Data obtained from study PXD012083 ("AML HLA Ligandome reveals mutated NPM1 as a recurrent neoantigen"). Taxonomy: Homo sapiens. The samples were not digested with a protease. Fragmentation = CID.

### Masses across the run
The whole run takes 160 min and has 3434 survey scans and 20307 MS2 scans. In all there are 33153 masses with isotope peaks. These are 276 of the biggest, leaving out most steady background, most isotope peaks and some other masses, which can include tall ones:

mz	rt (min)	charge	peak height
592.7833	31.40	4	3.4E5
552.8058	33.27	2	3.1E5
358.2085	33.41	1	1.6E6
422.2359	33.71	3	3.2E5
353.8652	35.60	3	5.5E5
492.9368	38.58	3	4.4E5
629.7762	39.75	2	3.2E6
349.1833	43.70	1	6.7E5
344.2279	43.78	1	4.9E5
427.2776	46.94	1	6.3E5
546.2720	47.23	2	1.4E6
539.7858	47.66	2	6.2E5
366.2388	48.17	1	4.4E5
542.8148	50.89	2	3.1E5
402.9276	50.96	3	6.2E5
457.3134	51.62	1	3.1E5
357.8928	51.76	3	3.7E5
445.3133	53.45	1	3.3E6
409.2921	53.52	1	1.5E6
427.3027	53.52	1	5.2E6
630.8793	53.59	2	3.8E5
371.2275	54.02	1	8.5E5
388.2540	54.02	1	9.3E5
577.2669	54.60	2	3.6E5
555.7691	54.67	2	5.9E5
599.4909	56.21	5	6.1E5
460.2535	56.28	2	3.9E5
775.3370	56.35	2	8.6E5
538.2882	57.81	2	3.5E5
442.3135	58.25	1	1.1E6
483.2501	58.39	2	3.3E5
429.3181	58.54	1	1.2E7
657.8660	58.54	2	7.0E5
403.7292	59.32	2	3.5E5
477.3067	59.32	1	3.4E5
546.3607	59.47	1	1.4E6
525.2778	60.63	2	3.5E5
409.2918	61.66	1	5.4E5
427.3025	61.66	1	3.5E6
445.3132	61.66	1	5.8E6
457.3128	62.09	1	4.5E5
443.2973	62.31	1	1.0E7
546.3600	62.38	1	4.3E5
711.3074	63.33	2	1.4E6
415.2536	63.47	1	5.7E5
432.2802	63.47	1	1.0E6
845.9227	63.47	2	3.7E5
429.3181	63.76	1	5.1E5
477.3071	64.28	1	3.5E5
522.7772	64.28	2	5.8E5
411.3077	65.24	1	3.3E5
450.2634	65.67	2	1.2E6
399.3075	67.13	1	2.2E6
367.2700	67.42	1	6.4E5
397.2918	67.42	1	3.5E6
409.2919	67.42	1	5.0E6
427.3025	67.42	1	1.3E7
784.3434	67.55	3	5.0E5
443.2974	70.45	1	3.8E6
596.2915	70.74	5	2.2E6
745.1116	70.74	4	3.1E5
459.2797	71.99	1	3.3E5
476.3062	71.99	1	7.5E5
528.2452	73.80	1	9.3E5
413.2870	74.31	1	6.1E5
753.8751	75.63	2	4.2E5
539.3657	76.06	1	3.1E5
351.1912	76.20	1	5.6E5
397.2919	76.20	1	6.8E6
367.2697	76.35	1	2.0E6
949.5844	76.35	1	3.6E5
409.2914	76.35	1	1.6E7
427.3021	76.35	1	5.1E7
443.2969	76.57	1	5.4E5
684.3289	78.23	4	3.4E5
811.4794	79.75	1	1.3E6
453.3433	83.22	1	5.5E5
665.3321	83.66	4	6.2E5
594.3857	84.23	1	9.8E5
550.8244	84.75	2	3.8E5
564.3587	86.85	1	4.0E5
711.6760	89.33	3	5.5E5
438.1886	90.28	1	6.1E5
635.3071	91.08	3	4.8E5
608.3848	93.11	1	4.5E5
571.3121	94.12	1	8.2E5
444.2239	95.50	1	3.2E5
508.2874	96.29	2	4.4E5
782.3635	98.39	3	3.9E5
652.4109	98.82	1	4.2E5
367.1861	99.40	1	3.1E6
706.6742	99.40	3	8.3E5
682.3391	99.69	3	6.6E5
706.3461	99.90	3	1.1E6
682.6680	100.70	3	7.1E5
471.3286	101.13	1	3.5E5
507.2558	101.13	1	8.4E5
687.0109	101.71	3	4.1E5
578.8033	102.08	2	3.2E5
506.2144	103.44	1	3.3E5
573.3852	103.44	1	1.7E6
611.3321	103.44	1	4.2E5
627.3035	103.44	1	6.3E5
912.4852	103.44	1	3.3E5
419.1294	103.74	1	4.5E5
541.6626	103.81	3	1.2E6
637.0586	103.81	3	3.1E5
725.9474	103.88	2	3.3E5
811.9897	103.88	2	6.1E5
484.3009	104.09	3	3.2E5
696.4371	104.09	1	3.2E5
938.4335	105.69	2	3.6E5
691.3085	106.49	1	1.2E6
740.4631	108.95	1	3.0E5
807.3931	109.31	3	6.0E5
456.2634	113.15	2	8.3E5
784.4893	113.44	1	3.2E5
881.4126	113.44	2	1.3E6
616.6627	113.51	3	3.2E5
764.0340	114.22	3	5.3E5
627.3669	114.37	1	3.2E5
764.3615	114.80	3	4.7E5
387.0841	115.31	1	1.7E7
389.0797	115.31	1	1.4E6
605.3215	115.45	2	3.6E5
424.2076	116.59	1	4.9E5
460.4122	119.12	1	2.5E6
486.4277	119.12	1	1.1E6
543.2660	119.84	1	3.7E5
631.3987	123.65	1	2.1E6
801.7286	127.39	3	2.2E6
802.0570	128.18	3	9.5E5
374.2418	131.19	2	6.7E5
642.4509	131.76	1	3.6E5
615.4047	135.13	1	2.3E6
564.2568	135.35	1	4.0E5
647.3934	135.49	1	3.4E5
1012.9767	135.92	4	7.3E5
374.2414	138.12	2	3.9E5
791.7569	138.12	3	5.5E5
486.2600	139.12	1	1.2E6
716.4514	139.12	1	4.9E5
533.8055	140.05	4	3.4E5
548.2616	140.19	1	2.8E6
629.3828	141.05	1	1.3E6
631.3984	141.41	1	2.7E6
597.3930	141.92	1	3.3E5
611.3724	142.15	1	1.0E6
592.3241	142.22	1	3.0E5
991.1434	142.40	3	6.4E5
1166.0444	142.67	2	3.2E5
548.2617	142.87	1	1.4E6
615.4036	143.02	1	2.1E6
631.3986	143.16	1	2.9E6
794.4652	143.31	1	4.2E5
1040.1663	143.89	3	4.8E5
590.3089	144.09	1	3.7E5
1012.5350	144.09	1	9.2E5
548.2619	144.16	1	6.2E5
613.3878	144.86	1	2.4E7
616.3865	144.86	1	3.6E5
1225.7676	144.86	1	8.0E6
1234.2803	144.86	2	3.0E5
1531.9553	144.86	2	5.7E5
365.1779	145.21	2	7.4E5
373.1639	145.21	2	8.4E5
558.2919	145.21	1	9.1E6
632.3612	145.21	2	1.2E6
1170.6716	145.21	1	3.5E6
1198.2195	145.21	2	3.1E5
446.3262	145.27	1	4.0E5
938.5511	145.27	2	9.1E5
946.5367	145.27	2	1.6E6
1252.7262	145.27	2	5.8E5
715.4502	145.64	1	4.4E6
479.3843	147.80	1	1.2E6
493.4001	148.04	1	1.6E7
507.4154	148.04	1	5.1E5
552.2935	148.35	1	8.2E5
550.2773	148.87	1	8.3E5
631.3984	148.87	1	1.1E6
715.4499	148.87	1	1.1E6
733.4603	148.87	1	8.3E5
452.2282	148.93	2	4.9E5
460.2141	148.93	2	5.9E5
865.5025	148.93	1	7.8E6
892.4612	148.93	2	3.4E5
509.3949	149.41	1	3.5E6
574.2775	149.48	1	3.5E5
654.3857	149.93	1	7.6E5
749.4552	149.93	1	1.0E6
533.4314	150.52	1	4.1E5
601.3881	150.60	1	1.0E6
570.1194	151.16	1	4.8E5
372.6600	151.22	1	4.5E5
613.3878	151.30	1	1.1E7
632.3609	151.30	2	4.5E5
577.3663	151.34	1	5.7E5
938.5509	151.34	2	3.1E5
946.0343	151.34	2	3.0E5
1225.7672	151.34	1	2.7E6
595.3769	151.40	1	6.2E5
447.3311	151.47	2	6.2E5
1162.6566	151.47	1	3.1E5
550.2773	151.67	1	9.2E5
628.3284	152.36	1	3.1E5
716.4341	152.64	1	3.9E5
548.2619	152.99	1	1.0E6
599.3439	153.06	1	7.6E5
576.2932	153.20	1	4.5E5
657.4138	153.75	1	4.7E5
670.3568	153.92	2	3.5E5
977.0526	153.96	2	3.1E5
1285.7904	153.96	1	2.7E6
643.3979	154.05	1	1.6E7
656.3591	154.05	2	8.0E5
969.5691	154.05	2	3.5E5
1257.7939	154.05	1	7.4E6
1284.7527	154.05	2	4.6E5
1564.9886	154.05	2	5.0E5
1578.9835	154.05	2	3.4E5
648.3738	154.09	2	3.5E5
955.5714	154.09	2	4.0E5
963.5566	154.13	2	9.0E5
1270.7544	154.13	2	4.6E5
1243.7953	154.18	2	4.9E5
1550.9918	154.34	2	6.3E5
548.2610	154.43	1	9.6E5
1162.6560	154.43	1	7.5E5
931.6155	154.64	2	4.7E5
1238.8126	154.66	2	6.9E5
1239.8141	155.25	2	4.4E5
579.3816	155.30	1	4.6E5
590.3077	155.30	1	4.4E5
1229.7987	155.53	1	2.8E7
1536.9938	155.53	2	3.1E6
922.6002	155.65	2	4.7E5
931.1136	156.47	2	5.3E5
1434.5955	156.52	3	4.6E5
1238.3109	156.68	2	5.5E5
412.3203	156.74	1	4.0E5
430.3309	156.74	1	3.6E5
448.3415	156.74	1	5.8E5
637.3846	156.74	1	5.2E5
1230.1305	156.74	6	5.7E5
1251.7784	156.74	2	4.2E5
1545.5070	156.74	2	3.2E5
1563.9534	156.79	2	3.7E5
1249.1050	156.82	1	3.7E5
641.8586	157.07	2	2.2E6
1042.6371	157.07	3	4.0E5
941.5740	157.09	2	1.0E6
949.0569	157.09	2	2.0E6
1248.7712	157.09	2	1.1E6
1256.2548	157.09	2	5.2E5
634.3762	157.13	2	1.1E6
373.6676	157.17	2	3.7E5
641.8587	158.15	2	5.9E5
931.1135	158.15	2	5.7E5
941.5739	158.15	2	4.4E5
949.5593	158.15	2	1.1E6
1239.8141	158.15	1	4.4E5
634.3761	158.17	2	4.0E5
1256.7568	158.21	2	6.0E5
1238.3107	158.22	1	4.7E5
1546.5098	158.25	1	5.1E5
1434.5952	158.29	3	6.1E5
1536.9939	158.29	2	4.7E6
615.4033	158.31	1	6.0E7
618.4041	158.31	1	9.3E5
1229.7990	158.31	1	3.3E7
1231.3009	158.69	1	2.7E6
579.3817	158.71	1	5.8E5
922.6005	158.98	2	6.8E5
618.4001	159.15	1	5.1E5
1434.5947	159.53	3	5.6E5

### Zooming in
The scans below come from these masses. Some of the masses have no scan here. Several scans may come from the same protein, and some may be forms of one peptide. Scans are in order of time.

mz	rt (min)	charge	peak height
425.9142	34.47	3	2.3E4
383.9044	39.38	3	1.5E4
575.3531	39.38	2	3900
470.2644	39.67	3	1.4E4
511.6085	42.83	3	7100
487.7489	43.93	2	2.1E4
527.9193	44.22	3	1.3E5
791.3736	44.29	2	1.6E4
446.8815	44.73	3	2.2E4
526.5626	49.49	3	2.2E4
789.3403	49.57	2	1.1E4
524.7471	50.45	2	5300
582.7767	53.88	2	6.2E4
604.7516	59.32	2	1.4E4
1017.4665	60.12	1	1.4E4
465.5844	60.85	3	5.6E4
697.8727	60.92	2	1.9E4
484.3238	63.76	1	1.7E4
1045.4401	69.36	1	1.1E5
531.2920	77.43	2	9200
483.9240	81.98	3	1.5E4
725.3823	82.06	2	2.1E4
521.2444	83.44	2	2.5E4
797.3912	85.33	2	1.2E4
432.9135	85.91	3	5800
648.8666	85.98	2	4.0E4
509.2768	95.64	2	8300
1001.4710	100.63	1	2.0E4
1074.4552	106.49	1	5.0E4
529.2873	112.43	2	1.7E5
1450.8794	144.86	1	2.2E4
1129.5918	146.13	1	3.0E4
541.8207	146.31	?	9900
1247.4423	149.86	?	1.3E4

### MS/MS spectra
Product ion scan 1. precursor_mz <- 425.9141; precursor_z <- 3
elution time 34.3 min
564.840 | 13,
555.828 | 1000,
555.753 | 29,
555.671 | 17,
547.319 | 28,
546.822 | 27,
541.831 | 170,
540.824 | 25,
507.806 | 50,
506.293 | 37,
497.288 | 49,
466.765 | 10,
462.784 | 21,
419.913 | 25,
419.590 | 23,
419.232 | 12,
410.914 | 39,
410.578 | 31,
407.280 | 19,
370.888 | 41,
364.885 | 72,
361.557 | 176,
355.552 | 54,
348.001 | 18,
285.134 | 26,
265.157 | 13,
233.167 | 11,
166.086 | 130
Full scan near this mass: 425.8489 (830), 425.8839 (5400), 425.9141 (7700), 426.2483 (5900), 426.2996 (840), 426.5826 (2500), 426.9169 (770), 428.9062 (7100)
Peptide: IRGQRKGAGSVF [probable, 90%]
Protein: Large ribosomal subunit protein uL2 (RPL8, P62917)
Peak labels: 166.086 is y1, 265.157 is y2, 419.913 is parent-H2O+++, 462.784 is b9++, 497.288 is b10-H2O++, 506.293 is b10++, 546.822 is b11-H2O++, 547.319 is b11-NH3++, 555.828 is b11++

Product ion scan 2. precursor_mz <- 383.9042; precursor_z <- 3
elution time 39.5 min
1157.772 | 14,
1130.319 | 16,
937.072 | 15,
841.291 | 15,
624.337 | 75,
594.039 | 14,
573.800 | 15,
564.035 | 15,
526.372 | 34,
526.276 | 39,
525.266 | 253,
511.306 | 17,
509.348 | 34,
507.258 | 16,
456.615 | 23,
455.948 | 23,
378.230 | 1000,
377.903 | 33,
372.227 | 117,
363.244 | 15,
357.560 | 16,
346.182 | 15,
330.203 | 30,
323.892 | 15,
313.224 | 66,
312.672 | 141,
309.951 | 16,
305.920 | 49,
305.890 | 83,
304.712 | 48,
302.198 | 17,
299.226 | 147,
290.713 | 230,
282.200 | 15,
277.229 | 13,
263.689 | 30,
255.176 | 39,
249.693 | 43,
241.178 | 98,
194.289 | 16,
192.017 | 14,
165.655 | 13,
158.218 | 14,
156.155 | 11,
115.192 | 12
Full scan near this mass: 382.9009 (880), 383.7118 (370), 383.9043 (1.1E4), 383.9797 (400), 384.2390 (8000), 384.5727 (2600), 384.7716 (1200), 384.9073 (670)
Peptide: KKVGIVGKYGT [probable, 90%]
Protein: Large ribosomal subunit protein eL43 (RPL37A, P61513)
Peak labels: 255.176 is b5-NH3++, 263.689 is b5++, 304.712 is b6-NH3++, 312.672 is y6++, 313.224 is b6++, 377.903 is parent-H2O+++, 378.230 is parent-NH3+++, 507.258 is y5-H2O, 509.348 is b5-NH3, 511.306 is y10++, 525.266 is y5, 526.372 is b5, 624.337 is y6

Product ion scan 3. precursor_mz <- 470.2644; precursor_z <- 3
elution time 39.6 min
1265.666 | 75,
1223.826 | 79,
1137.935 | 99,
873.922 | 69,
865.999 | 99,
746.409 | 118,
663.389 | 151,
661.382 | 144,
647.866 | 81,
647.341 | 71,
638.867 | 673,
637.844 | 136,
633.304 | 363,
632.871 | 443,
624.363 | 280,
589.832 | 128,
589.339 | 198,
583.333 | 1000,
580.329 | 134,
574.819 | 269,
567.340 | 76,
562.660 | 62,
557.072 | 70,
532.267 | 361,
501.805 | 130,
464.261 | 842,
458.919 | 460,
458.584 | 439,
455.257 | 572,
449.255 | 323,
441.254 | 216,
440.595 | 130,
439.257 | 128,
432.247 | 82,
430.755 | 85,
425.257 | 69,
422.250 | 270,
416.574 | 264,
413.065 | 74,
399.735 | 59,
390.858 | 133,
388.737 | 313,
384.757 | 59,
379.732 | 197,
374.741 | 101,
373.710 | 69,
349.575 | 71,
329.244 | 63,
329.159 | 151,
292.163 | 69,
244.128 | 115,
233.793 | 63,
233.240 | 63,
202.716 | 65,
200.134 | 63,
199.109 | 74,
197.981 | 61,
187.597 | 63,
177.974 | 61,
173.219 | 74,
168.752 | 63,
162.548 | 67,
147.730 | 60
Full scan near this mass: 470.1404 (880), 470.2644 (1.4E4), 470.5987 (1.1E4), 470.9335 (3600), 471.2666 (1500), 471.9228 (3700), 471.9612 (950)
Peptide: SGVYKKLTGKDVN [secure, 99%]
Protein: Small ribosomal subunit protein eS7 (RPS7, P62081)
Peak labels: 244.128 is b3, 373.710 is y7++, 379.732 is b7-H2O++, 388.737 is b7++, 422.250 is y11+++, 430.755 is b8-NH3++, 439.257 is b8++, 441.254 is y12+++, 464.261 is parent-H2O+++, 501.805 is y9++, 532.267 is y5, 574.819 is y10-NH3++, 580.329 is b11-H2O++, 583.333 is y10++, 589.339 is b11++, 624.363 is y11-NH3++, 632.871 is y11++, 638.867 is b12++, 661.382 is y12++, 663.389 is b6, 746.409 is y7

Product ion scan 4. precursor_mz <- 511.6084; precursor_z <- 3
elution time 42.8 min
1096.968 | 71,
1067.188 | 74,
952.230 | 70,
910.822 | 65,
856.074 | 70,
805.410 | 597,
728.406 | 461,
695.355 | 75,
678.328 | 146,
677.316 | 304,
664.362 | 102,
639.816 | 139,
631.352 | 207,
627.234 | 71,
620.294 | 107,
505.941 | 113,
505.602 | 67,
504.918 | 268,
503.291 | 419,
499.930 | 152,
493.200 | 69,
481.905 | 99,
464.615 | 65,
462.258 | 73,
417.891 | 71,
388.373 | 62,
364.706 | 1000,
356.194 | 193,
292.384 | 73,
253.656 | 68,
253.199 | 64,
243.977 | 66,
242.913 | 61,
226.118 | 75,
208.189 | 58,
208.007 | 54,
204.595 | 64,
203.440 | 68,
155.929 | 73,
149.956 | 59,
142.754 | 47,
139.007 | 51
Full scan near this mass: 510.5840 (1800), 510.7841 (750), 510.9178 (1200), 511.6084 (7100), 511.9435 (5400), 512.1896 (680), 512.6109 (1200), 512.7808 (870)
Peptide: GMRGAFGKPQGTVAR [probable, 90%]
Protein: Large ribosomal subunit protein uL16 (RPL10, P27635) (or a close relative)
Peak labels: 226.118 is internal PQ, 356.194 is y7-NH3++, 364.706 is y7++, 503.291 is y5, 505.602 is parent-H2O+++, 505.941 is parent-H2O+++ M+1, 620.294 is b6, 631.352 is y6, 664.362 is y13-NH3++, 677.316 is b7, 728.406 is y7, 805.410 is b8

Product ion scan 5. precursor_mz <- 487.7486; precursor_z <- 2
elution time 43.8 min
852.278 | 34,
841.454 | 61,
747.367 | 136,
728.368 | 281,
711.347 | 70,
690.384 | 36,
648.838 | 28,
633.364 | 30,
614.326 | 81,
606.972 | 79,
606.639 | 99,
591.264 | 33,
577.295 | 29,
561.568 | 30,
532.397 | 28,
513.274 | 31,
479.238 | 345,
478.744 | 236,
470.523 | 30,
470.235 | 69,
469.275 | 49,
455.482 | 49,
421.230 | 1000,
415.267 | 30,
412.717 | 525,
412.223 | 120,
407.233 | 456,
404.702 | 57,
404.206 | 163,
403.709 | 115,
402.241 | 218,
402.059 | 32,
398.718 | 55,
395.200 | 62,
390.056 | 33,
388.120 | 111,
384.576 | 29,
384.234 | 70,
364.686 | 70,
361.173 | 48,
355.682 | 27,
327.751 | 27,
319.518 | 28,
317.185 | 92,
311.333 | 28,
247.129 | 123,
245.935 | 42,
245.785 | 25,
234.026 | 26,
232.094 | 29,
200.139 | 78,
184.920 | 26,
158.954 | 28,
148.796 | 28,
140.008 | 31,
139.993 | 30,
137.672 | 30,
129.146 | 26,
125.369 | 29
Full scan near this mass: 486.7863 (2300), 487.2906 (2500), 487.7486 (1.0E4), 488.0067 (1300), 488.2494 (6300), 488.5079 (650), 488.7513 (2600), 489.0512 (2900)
Peptide: NLRETNLD [secure, 99%]
Protein: Vimentin (VIM, P08670)
Peak labels: 200.139 is a2, 247.129 is y2, 355.682 is b6-H2O++, 361.173 is y3, 364.686 is b6++, 384.234 is b3, 412.223 is b7-H2O++, 412.717 is b7-NH3++, 421.230 is b7++, 478.744 is parent-H2O++, 479.238 is parent-NH3++, 513.274 is b4, 591.264 is y5, 614.326 is b5, 711.347 is b6-NH3, 728.368 is b6, 747.367 is y6, 841.454 is b7

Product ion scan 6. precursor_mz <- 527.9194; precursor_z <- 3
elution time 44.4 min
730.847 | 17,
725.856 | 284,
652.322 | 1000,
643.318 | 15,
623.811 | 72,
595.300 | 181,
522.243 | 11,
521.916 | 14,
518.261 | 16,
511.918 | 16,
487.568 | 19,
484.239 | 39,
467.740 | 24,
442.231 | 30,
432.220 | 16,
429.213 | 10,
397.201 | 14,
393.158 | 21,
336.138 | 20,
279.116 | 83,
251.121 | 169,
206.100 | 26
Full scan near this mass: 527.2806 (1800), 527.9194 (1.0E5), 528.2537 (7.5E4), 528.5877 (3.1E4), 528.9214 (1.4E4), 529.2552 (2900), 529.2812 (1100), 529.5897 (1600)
Peptide: MFGGPGTASRPSSSRS [probable, 90%]
Protein: Vimentin (VIM, P08670)
Peak labels: 251.121 is a2, 279.116 is b2, 336.138 is b3, 393.158 is b4, 432.220 is y8++, 467.740 is y9++, 484.239 is y15+++, 518.261 is y10++, 521.916 is parent-H2O+++, 522.243 is parent-NH3+++, 595.300 is y12++, 623.811 is y13++, 643.318 is y14-H2O++, 652.322 is y14++, 725.856 is y15++

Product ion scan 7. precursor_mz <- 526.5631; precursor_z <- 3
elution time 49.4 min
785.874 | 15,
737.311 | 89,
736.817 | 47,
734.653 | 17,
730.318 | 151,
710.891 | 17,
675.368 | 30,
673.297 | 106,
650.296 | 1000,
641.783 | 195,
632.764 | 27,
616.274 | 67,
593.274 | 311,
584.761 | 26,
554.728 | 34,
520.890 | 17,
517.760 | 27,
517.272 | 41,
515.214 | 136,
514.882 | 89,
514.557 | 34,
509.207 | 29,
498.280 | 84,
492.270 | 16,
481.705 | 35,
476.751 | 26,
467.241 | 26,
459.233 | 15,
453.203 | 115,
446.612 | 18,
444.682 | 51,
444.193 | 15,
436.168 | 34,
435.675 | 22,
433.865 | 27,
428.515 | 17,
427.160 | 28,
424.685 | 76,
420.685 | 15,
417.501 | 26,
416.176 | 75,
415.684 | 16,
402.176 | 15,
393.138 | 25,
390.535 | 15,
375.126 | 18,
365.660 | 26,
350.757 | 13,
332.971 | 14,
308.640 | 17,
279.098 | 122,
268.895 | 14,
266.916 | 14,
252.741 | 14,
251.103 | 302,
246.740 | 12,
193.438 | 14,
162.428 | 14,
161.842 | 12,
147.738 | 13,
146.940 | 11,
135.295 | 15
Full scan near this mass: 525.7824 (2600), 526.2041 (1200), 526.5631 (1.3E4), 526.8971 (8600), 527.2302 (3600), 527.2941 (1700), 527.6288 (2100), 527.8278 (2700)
Peptide: DYNGRNQGGYDRY [secure, 99%]
Protein: RNA-binding protein 3 (RBM3, P98179)
Peak labels: 251.103 is a2, 279.098 is b2, 308.640 is y4++, 365.660 is y6++, 375.126 is b3-H2O, 393.138 is b3, 415.684 is b7-H2O++, 416.176 is b7-NH3++, 420.685 is y7-H2O++, 424.685 is b7++, 433.865 is y11+++, 444.193 is b8-H2O++, 444.682 is b8-NH3++, 453.203 is y3, 481.705 is b9++, 520.890 is parent-NH3+++, 554.728 is b10-NH3++, 584.761 is y10-NH3++, 593.274 is y10++, 616.274 is y4, 641.783 is y11-NH3++, 650.296 is y11++, 673.297 is y5, 730.318 is y6

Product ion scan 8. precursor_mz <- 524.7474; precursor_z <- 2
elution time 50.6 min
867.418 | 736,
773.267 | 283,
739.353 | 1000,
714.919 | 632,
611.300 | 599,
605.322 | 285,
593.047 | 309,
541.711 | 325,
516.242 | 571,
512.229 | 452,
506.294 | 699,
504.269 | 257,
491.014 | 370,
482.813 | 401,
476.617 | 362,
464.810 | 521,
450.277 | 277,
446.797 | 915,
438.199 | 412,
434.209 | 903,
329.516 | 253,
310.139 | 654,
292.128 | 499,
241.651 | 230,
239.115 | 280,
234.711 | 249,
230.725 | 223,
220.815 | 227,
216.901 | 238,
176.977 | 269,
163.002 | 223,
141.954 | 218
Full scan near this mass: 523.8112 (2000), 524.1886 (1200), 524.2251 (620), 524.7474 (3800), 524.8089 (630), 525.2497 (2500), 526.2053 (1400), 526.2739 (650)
Peptide: HTAAMVQQY [secure, 99%]
Protein: Nuclear receptor coactivator 7 (NCOA7, Q8NI08)
Peak labels: 239.115 is b2, 292.128 is y2-H2O, 310.139 is y2, 434.209 is b8++, 438.199 is y3, 512.229 is b5, 516.242 is parent-NH3++, 611.300 is b6, 739.353 is b7, 867.418 is b8

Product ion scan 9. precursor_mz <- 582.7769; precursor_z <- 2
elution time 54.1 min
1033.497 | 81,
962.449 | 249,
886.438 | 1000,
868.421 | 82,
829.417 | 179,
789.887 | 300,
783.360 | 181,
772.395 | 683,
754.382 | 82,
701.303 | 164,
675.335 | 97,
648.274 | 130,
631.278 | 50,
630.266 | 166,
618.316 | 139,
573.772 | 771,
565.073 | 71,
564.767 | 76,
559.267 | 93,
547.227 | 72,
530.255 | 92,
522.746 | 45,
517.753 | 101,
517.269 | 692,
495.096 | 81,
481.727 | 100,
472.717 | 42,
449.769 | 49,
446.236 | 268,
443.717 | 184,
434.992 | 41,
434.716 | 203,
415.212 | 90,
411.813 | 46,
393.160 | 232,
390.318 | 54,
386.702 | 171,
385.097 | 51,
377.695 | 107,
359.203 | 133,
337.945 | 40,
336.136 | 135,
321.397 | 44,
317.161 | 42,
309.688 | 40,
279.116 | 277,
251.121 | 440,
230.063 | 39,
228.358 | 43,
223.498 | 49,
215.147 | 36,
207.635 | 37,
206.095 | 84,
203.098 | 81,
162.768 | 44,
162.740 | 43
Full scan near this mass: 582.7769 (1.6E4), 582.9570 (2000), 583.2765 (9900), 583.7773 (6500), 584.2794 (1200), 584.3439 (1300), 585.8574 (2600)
Against scan 6, the neutral mass is about 417.20 Da lighter. Shared peaks include that scan's b2, b3 and b4. Moved by the same mass, divided by the ion's charge: that scan's y12++ to 386.702 (y8++ here), y13++ to 415.212 (y9++ here), y14++ to 443.717 (y10++ here).
Peptide: MFGGPGTASRPS [secure, 99%]
Protein: Vimentin (VIM, P08670)
Peak labels: 251.121 is a2, 279.116 is b2, 336.136 is b3, 359.203 is y3, 377.695 is y8-H2O++, 386.702 is y8++, 393.160 is b4, 415.212 is y9++, 434.716 is y10-H2O++, 443.717 is y10++, 446.236 is y4, 472.717 is b10-H2O++, 481.727 is b10++, 517.269 is y5, 530.255 is b11++, 547.227 is b6, 573.772 is parent-H2O++, 618.316 is y6, 630.266 is b7-H2O, 648.274 is b7, 675.335 is y7, 701.303 is b8-H2O, 754.382 is y8-H2O, 772.395 is y8, 829.417 is y9, 868.421 is y10-H2O, 886.438 is y10, 962.449 is b10, 1033.497 is y11

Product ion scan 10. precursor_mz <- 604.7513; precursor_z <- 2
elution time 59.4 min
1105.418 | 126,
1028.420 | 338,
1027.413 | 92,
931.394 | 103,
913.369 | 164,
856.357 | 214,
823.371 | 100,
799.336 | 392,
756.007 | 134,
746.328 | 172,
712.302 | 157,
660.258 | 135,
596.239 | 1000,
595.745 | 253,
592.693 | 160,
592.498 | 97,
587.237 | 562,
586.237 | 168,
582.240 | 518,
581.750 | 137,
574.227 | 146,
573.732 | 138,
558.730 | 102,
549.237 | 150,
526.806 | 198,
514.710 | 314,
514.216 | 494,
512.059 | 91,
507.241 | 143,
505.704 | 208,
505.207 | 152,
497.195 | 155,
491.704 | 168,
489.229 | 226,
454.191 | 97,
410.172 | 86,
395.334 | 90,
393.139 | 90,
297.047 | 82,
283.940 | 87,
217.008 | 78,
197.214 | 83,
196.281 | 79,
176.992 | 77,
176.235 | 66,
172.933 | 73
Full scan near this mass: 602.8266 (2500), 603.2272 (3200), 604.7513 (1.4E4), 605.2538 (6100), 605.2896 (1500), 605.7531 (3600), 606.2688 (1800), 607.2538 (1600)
Peptide: GGYDRYSGGNY [secure, 99%]
Protein: RNA-binding protein 3 (RBM3, P98179)
Peak labels: 393.139 is b4, 410.172 is y4, 497.195 is y5, 505.207 is b10-H2O++, 505.704 is b10-NH3++, 514.216 is b10++, 549.237 is b5, 595.745 is parent-H2O++, 596.239 is parent-NH3++, 660.258 is y6, 712.302 is b6, 799.336 is b7, 856.357 is b8, 913.369 is b9, 931.394 is y8, 1027.413 is b10

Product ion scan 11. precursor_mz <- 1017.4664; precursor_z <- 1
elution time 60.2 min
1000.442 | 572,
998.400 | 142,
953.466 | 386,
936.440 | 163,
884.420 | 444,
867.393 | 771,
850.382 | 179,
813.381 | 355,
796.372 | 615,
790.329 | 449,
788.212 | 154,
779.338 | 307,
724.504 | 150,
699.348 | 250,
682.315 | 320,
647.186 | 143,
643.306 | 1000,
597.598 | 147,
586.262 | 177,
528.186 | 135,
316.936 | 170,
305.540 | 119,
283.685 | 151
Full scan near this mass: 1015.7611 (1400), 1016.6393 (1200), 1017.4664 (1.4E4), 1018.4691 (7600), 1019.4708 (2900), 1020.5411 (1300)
Peptide: LNM(ox)PNLNAD [secure, 99%]
Protein: Immunoglobulin G-binding protein A (spa, P38507, Staphylococcus aureus), a common contaminant
Peak labels: 586.262 is b5, 643.306 is y6, 682.315 is b6-NH3, 699.348 is b6, 790.329 is y7, 796.372 is b7-NH3, 813.381 is b7, 867.393 is b8-NH3, 884.420 is b8, 953.466 is parent-CH4SO, 1000.442 is parent-NH3

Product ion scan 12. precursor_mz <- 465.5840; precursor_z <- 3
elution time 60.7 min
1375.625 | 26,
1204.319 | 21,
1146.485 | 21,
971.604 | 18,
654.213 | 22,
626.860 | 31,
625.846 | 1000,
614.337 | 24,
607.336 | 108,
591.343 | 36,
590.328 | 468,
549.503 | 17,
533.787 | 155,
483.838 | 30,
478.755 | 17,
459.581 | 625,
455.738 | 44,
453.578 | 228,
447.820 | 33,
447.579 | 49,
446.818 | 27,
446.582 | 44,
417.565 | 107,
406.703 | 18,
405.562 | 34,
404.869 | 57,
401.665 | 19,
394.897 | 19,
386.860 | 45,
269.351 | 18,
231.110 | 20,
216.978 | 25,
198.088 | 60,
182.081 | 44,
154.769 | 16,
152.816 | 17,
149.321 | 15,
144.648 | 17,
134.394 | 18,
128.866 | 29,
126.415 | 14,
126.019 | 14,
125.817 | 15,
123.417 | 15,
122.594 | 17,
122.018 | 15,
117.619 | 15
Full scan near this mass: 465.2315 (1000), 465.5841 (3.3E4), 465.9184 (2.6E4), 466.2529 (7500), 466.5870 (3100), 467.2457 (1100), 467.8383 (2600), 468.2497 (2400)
Peptide: GSALRPSTSRSLY [probable, 90%]
Protein: Vimentin (VIM, P08670)
Peak labels: 182.081 is y1, 198.088 is b3-H2O, 417.565 is y11+++, 455.738 is y8++, 459.581 is parent-H2O+++, 533.787 is y9++, 590.328 is y10++, 607.336 is b12++, 625.846 is y11++

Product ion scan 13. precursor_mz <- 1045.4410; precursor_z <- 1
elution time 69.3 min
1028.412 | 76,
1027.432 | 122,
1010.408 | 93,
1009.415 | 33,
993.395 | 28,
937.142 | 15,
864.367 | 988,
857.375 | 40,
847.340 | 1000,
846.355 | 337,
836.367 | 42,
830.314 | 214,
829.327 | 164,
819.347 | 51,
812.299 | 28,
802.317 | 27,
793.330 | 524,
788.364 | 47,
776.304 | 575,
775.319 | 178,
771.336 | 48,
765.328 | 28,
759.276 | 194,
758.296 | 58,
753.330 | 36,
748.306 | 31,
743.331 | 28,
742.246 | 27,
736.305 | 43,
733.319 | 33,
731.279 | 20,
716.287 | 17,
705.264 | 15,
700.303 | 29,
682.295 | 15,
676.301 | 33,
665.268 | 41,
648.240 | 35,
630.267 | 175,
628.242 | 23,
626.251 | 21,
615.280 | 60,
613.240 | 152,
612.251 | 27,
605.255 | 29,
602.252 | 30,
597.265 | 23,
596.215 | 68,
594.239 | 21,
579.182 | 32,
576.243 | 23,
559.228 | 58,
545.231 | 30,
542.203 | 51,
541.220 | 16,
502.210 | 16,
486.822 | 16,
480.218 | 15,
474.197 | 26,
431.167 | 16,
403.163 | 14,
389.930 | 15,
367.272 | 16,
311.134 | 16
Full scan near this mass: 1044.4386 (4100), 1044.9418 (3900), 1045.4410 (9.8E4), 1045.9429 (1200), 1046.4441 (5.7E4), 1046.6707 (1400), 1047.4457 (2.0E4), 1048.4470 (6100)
Peptide: GMNQQAYAY [secure, 99%]
Protein: Probable ATP-dependent RNA helicase DDX5 (DDX5, P17844)
Peak labels: 431.167 is b4, 502.210 is internal MNQQ, 541.220 is b5-H2O, 542.203 is b5-NH3, 559.228 is b5, 612.251 is b6-H2O, 613.240 is b6-NH3, 615.280 is y5, 630.267 is b6, 743.331 is y6, 775.319 is b7-H2O, 776.304 is b7-NH3, 793.330 is b7, 836.367 is a8, 846.355 is b8-H2O, 847.340 is b8-NH3, 857.375 is y7, 864.367 is b8, 1027.432 is parent-H2O, 1028.412 is parent-NH3

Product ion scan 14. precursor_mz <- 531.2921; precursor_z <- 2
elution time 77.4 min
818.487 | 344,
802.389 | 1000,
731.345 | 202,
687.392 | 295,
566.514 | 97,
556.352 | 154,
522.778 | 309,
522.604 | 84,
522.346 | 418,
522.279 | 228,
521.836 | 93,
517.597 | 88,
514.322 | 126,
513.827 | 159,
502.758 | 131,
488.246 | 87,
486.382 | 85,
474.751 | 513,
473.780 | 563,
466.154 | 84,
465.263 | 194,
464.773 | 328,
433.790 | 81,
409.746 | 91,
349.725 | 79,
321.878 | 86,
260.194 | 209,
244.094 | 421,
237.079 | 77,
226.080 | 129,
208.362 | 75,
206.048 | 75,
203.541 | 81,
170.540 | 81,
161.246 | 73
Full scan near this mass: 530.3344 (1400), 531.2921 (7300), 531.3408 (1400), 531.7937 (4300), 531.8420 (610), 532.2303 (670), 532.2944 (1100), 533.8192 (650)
Peptide: DQMSRLAKL [probable, 95%]
Protein: Phosphatidylinositol 3-kinase catalytic subunit type 3 (PIK3C3, Q8NEB9)
Peak labels: 226.080 is b2-H2O, 244.094 is b2, 260.194 is y2, 409.746 is y7++, 464.773 is y8-H2O++, 465.263 is y8-NH3++, 473.780 is y8++, 522.279 is parent-H2O++, 522.778 is parent-NH3++, 731.345 is b6, 802.389 is b7, 818.487 is y7

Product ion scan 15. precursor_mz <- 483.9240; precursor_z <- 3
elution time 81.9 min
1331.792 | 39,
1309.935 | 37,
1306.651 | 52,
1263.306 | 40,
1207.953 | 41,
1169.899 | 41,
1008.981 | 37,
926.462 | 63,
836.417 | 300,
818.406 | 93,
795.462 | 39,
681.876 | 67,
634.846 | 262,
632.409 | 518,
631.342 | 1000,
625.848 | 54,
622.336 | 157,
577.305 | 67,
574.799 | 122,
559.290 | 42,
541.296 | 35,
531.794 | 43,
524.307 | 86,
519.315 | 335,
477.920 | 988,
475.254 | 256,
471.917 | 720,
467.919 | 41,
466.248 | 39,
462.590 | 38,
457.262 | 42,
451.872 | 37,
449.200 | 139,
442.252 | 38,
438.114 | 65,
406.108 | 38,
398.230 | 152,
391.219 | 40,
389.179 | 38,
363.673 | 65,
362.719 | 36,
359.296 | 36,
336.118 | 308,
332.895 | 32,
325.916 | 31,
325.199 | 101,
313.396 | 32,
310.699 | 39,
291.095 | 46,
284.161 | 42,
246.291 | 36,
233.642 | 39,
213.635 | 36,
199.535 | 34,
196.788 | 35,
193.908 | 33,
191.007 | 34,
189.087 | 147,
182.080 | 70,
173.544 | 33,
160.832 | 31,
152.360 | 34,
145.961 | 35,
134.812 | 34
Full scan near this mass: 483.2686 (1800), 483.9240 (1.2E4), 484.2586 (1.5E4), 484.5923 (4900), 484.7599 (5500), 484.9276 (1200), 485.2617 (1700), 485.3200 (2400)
Peptide: STLEHGTSLKTLY [secure, 99%]
Protein: Nuclear receptor coactivator 7 (NCOA7, Q8NI08)
Peak labels: 182.080 is y1, 189.087 is b2, 284.161 is b3-H2O, 362.719 is y6++, 363.673 is b7++, 477.920 is parent-H2O+++, 524.307 is y4, 574.799 is y10++, 622.336 is y11-H2O++, 625.848 is b12-H2O++, 631.342 is y11++, 634.846 is b12++, 681.876 is y12++, 926.462 is b9

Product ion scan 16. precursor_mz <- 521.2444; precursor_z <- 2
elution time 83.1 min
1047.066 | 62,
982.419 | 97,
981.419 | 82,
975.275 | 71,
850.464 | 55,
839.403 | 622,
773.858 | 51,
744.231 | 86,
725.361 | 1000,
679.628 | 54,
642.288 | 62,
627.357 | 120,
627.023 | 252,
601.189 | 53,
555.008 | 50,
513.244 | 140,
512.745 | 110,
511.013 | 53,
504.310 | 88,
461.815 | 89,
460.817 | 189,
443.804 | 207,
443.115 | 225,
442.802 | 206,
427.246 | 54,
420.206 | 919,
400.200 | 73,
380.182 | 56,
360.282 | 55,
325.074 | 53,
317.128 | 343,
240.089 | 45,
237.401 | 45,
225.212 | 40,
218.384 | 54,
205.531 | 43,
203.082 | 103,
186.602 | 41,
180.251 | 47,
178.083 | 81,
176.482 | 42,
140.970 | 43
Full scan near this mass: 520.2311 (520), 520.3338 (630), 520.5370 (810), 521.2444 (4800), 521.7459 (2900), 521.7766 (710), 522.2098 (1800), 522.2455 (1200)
Peptide: AMNPVEHPF [secure, 98%]
Protein: Large ribosomal subunit protein uL2 (RPL8, P62917)
Peak labels: 203.082 is b2, 317.128 is b3, 400.200 is y3, 420.206 is y7++, 513.244 is b5, 642.288 is b6, 725.361 is y6, 839.403 is y7

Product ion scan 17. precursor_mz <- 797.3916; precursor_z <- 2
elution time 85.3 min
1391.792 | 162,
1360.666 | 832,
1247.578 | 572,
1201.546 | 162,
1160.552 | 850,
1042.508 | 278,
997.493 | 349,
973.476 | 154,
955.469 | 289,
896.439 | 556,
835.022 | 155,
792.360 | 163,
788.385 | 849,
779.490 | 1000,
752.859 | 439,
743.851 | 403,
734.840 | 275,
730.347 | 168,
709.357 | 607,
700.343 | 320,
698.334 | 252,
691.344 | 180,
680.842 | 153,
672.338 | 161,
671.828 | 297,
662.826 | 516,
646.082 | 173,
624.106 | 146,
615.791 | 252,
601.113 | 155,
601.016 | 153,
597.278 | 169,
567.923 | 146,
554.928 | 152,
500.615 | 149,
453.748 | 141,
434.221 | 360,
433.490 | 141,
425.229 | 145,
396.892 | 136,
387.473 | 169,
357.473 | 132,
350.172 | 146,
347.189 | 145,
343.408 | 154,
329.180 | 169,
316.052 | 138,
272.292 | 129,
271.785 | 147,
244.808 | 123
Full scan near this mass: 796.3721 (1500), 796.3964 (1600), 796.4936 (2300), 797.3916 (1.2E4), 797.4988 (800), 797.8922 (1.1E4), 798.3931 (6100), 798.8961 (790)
Peptide: SYVTTSTRTYSLGSA [secure, 99%]
Protein: Vimentin (VIM, P08670)
Peak labels: 329.180 is y4-H2O, 347.189 is y4, 350.172 is b3, 434.221 is y5, 597.278 is y6, 615.791 is b11-NH3++, 671.828 is b12-H2O++, 672.338 is y13++, 680.842 is b12++, 698.334 is y7, 700.343 is b13-H2O++, 709.357 is b13++, 743.851 is b14-H2O++, 752.859 is b14++, 788.385 is parent-H2O++, 896.439 is b8, 955.469 is y9, 997.493 is b9, 1042.508 is y10, 1160.552 is b10, 1247.578 is b11, 1360.666 is b12

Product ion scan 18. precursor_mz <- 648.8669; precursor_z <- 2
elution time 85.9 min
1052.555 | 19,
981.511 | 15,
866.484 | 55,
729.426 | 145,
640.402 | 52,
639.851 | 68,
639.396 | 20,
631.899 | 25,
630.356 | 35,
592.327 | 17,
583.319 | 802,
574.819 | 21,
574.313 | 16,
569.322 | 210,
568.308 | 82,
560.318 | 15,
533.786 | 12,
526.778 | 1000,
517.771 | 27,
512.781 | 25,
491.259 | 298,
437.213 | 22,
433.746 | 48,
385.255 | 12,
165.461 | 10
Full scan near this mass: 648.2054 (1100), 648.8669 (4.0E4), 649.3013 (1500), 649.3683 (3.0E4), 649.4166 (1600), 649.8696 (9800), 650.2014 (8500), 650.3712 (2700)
Peptide: SRTLTAVHDAIL [secure, 99%]
Protein: Small ribosomal subunit protein eS7 (RPS7, P62081)
Peak labels: 433.746 is b8++, 437.213 is internal HDAI, 491.259 is b9++, 517.771 is b10-H2O++, 526.778 is b10++, 568.308 is y5, 574.313 is b11-H2O++, 574.819 is b11-H2O++ M+1, 583.319 is b11++, 630.356 is b6, 729.426 is b7, 866.484 is b8, 981.511 is b9, 1052.555 is b10

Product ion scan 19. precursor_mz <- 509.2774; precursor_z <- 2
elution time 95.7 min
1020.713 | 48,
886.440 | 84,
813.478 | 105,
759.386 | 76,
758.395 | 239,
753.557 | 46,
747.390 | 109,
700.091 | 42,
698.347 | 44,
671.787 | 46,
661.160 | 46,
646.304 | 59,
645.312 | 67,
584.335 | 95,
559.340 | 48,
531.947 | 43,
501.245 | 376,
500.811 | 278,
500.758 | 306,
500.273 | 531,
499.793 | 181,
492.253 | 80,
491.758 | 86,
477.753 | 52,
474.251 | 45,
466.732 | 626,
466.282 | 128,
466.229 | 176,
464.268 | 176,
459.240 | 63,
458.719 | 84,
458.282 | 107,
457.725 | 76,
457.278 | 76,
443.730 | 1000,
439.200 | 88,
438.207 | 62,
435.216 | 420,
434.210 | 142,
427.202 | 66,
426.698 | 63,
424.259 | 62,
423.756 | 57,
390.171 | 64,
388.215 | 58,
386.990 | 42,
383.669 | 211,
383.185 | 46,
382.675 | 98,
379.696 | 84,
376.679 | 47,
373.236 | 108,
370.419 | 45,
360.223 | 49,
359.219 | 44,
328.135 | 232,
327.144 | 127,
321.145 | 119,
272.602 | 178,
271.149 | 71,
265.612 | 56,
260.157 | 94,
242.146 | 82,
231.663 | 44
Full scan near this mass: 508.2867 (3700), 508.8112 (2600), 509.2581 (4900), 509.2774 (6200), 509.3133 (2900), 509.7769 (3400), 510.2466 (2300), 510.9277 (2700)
Peptide: NRYPNLQL [probable, 95%]
Protein: Pumilio homolog 1 (PUM1, Q14671)
Peak labels: 242.146 is y2-H2O, 260.157 is y2, 271.149 is b2, 373.236 is y3, 379.696 is b6++, 434.210 is b3, 435.216 is b7-NH3++, 443.730 is b7++, 500.273 is parent-H2O++, 500.758 is parent-NH3++, 584.335 is y5, 645.312 is b5, 747.390 is y6, 758.395 is b6, 886.440 is b7

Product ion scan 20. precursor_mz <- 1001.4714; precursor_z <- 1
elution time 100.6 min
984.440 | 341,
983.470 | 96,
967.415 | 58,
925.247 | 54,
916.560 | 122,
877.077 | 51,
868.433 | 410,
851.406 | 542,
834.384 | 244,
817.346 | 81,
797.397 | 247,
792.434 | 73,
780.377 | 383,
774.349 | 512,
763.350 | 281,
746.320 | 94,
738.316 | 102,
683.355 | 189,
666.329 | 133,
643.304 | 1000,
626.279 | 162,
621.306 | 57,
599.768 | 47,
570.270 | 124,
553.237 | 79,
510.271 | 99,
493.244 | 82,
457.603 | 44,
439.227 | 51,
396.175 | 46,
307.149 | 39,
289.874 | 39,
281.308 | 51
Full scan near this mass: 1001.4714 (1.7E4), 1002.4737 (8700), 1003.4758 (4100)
Relative to scan 11, this peptide measures about 16.00 Da lighter. Shared peaks include scan 11's y6. Shifted by that mass: scan 11's b5 to 570.270, b6 to 683.355, b7 to 797.397, b8 to 868.433, y7 to 774.349.
Peptide: LNMPNLNAD [secure, 99%]
Protein: Immunoglobulin G-binding protein A (spa, P38507, Staphylococcus aureus), a common contaminant
Peak labels: 439.227 is internal PNLN, 510.271 is internal PNLNA, 570.270 is b5, 626.279 is y6-NH3, 643.304 is y6, 666.329 is b6-NH3, 683.355 is b6, 774.349 is y7, 780.377 is b7-NH3, 797.397 is b7, 851.406 is b8-NH3, 868.433 is b8, 983.470 is parent-H2O, 984.440 is parent-NH3

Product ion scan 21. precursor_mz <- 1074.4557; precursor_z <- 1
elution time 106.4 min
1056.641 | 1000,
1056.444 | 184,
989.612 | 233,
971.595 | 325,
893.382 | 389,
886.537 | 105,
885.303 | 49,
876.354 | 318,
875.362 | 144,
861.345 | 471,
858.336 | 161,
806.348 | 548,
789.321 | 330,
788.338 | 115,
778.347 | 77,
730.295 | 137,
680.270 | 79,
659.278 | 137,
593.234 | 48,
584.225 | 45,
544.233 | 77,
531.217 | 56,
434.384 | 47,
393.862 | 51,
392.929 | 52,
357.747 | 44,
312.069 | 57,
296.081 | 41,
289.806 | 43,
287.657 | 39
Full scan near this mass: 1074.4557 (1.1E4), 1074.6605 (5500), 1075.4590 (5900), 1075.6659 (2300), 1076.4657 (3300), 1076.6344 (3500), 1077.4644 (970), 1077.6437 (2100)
Peptide: NVMGEQFSY [secure, 99%]
Protein: V-type proton ATPase subunit S1 (ATP6AP1, Q15904)
Peak labels: 531.217 is b5, 544.233 is y4, 659.278 is b6, 730.295 is y6, 778.347 is a7, 788.338 is b7-H2O, 789.321 is b7-NH3, 806.348 is b7, 861.345 is y7, 875.362 is b8-H2O, 876.354 is b8-NH3, 893.382 is b8, 1056.444 is parent-H2O

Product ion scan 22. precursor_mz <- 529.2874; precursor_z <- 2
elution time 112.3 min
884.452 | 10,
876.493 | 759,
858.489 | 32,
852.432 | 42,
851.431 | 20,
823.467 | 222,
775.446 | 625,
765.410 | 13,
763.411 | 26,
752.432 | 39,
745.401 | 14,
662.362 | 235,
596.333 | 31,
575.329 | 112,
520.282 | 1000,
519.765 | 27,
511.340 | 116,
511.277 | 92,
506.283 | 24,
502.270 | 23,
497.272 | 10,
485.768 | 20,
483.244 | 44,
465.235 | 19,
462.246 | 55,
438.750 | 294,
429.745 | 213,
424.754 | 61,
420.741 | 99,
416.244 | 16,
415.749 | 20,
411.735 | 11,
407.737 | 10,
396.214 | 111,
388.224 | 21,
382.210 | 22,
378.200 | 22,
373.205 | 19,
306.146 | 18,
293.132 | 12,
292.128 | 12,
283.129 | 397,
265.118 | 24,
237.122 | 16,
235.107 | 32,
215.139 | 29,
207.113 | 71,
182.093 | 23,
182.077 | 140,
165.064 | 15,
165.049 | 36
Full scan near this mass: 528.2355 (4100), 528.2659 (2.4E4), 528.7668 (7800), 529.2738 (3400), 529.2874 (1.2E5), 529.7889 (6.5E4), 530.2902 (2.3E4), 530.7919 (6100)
Peptide: SFARLSLTY [secure, 99%]
Protein: V-type proton ATPase subunit S1 (ATP6AP1, Q15904)
Peak labels: 207.113 is a2, 215.139 is internal LT, 235.107 is b2, 265.118 is y2-H2O, 283.129 is y2, 306.146 is b3, 378.200 is y3-H2O, 388.224 is b7++, 396.214 is y3, 429.745 is b8-H2O++, 438.750 is b8++, 462.246 is b4, 465.235 is y4-H2O, 483.244 is y4, 485.768 is y8++, 520.282 is parent-H2O++, 575.329 is b5, 596.333 is y5, 662.362 is b6, 752.432 is y6, 775.446 is b7, 823.467 is y7, 858.489 is b8-H2O, 876.493 is b8

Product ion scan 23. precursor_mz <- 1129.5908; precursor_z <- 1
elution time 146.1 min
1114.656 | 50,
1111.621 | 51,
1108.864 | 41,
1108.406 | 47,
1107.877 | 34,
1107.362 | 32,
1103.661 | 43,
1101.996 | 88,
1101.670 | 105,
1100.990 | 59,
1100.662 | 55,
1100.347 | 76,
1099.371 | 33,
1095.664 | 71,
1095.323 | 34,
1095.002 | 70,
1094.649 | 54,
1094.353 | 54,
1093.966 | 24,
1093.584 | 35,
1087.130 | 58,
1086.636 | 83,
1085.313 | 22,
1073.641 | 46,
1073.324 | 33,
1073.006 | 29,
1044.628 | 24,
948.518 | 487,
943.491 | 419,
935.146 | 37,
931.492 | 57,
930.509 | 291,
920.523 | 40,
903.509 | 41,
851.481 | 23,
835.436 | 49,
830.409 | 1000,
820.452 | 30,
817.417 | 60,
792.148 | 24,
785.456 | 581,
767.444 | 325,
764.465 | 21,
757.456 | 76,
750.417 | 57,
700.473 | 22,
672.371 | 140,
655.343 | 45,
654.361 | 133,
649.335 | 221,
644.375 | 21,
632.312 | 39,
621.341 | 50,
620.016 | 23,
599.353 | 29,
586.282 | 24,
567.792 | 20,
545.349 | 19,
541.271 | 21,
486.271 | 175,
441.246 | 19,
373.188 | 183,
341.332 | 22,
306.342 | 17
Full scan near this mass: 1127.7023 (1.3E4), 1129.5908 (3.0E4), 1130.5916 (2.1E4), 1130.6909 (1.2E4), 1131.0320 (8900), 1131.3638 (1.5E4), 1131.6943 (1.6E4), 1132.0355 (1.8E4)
Peptide: SVLPFQIYY [secure, 99%]
Protein: S-geranylgeranyl-glutathione receptor P2RY8 (P2RY8, Q86VZ1)
Peak labels: 373.188 is internal PFQ, 486.271 is internal LPFQ, 586.282 is y4, 644.375 is a6, 649.335 is internal PFQIY, 654.361 is b6-H2O, 655.343 is b6-NH3, 672.371 is b6, 757.456 is a7, 767.444 is b7-H2O, 785.456 is b7, 830.409 is y6, 920.523 is a8, 930.509 is b8-H2O, 931.492 is b8-NH3, 943.491 is y7, 948.518 is b8

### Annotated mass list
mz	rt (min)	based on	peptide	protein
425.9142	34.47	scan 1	IRGQRKGAGSVF	RPL8
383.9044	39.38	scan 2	KKVGIVGKYGT	RPL37A
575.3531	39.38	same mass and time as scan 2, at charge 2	KKVGIVGKYGT	RPL37A
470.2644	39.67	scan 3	SGVYKKLTGKDVN	RPS7
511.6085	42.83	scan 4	GMRGAFGKPQGTVAR	RPL10 (or a close relative)
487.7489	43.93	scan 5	NLRETNLD	VIM
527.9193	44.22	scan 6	MFGGPGTASRPSSSRS	VIM
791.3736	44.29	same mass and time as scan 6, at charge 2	MFGGPGTASRPSSSRS	VIM
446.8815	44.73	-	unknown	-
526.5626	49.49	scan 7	DYNGRNQGGYDRY	RBM3
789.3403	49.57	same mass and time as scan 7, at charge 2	DYNGRNQGGYDRY	RBM3
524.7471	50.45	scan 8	HTAAMVQQY	NCOA7
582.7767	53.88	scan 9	MFGGPGTASRPS	VIM
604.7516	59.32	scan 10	GGYDRYSGGNY	RBM3
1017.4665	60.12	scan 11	LNM(ox)PNLNAD	spa of Staphylococcus aureus, a contaminant
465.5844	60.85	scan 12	GSALRPSTSRSLY	VIM
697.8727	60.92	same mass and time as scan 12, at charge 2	GSALRPSTSRSLY	VIM
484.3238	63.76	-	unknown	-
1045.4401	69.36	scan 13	GMNQQAYAY	DDX5
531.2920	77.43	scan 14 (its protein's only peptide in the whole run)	DQMSRLAKL	PIK3C3 (rests on one peptide)
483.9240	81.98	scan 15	STLEHGTSLKTLY	NCOA7
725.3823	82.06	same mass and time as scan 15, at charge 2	STLEHGTSLKTLY	NCOA7
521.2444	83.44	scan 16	AMNPVEHPF	RPL8
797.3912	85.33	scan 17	SYVTTSTRTYSLGSA	VIM
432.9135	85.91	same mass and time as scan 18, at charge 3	SRTLTAVHDAIL	RPS7
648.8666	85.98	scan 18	SRTLTAVHDAIL	RPS7
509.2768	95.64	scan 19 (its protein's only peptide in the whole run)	NRYPNLQL	PUM1 (rests on one peptide)
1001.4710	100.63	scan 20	LNMPNLNAD	spa of Staphylococcus aureus, a contaminant
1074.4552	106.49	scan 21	NVMGEQFSY	ATP6AP1
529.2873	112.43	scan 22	SFARLSLTY	ATP6AP1
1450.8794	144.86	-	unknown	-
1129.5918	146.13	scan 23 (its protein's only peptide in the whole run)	SVLPFQIYY	P2RY8 (rests on one peptide)
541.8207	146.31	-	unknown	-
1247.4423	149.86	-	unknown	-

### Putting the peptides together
- Scans 1 and 16: 2 peptides of Large ribosomal subunit protein uL2 (RPL8, P62917). These scans cover residues 5-16 and 203-211 of its 257 residues.
- Scans 3 and 18: 2 peptides of Small ribosomal subunit protein eS7 (RPS7, P62081). These scans cover residues 119-130 and 174-186 of its 194 residues.
- Scans 5, 6, 9, 12 and 17: 5 peptides of Vimentin (VIM, P08670). These scans cover residues 14-53 and 422-429 of its 466 residues.
- Scans 7 and 10: 2 peptides of RNA-binding protein 3 (RBM3, P98179). These scans cover residues 134-151 of its 157 residues.
- Scans 8 and 15: 2 peptides of Nuclear receptor coactivator 7 (NCOA7, Q8NI08). These scans cover residues 674-682 and 809-821 of its 942 residues.
- Scans 21 and 22: 2 peptides of V-type proton ATPase subunit S1 (ATP6AP1, Q15904). These scans cover residues 305-313 and 406-414 of its 470 residues.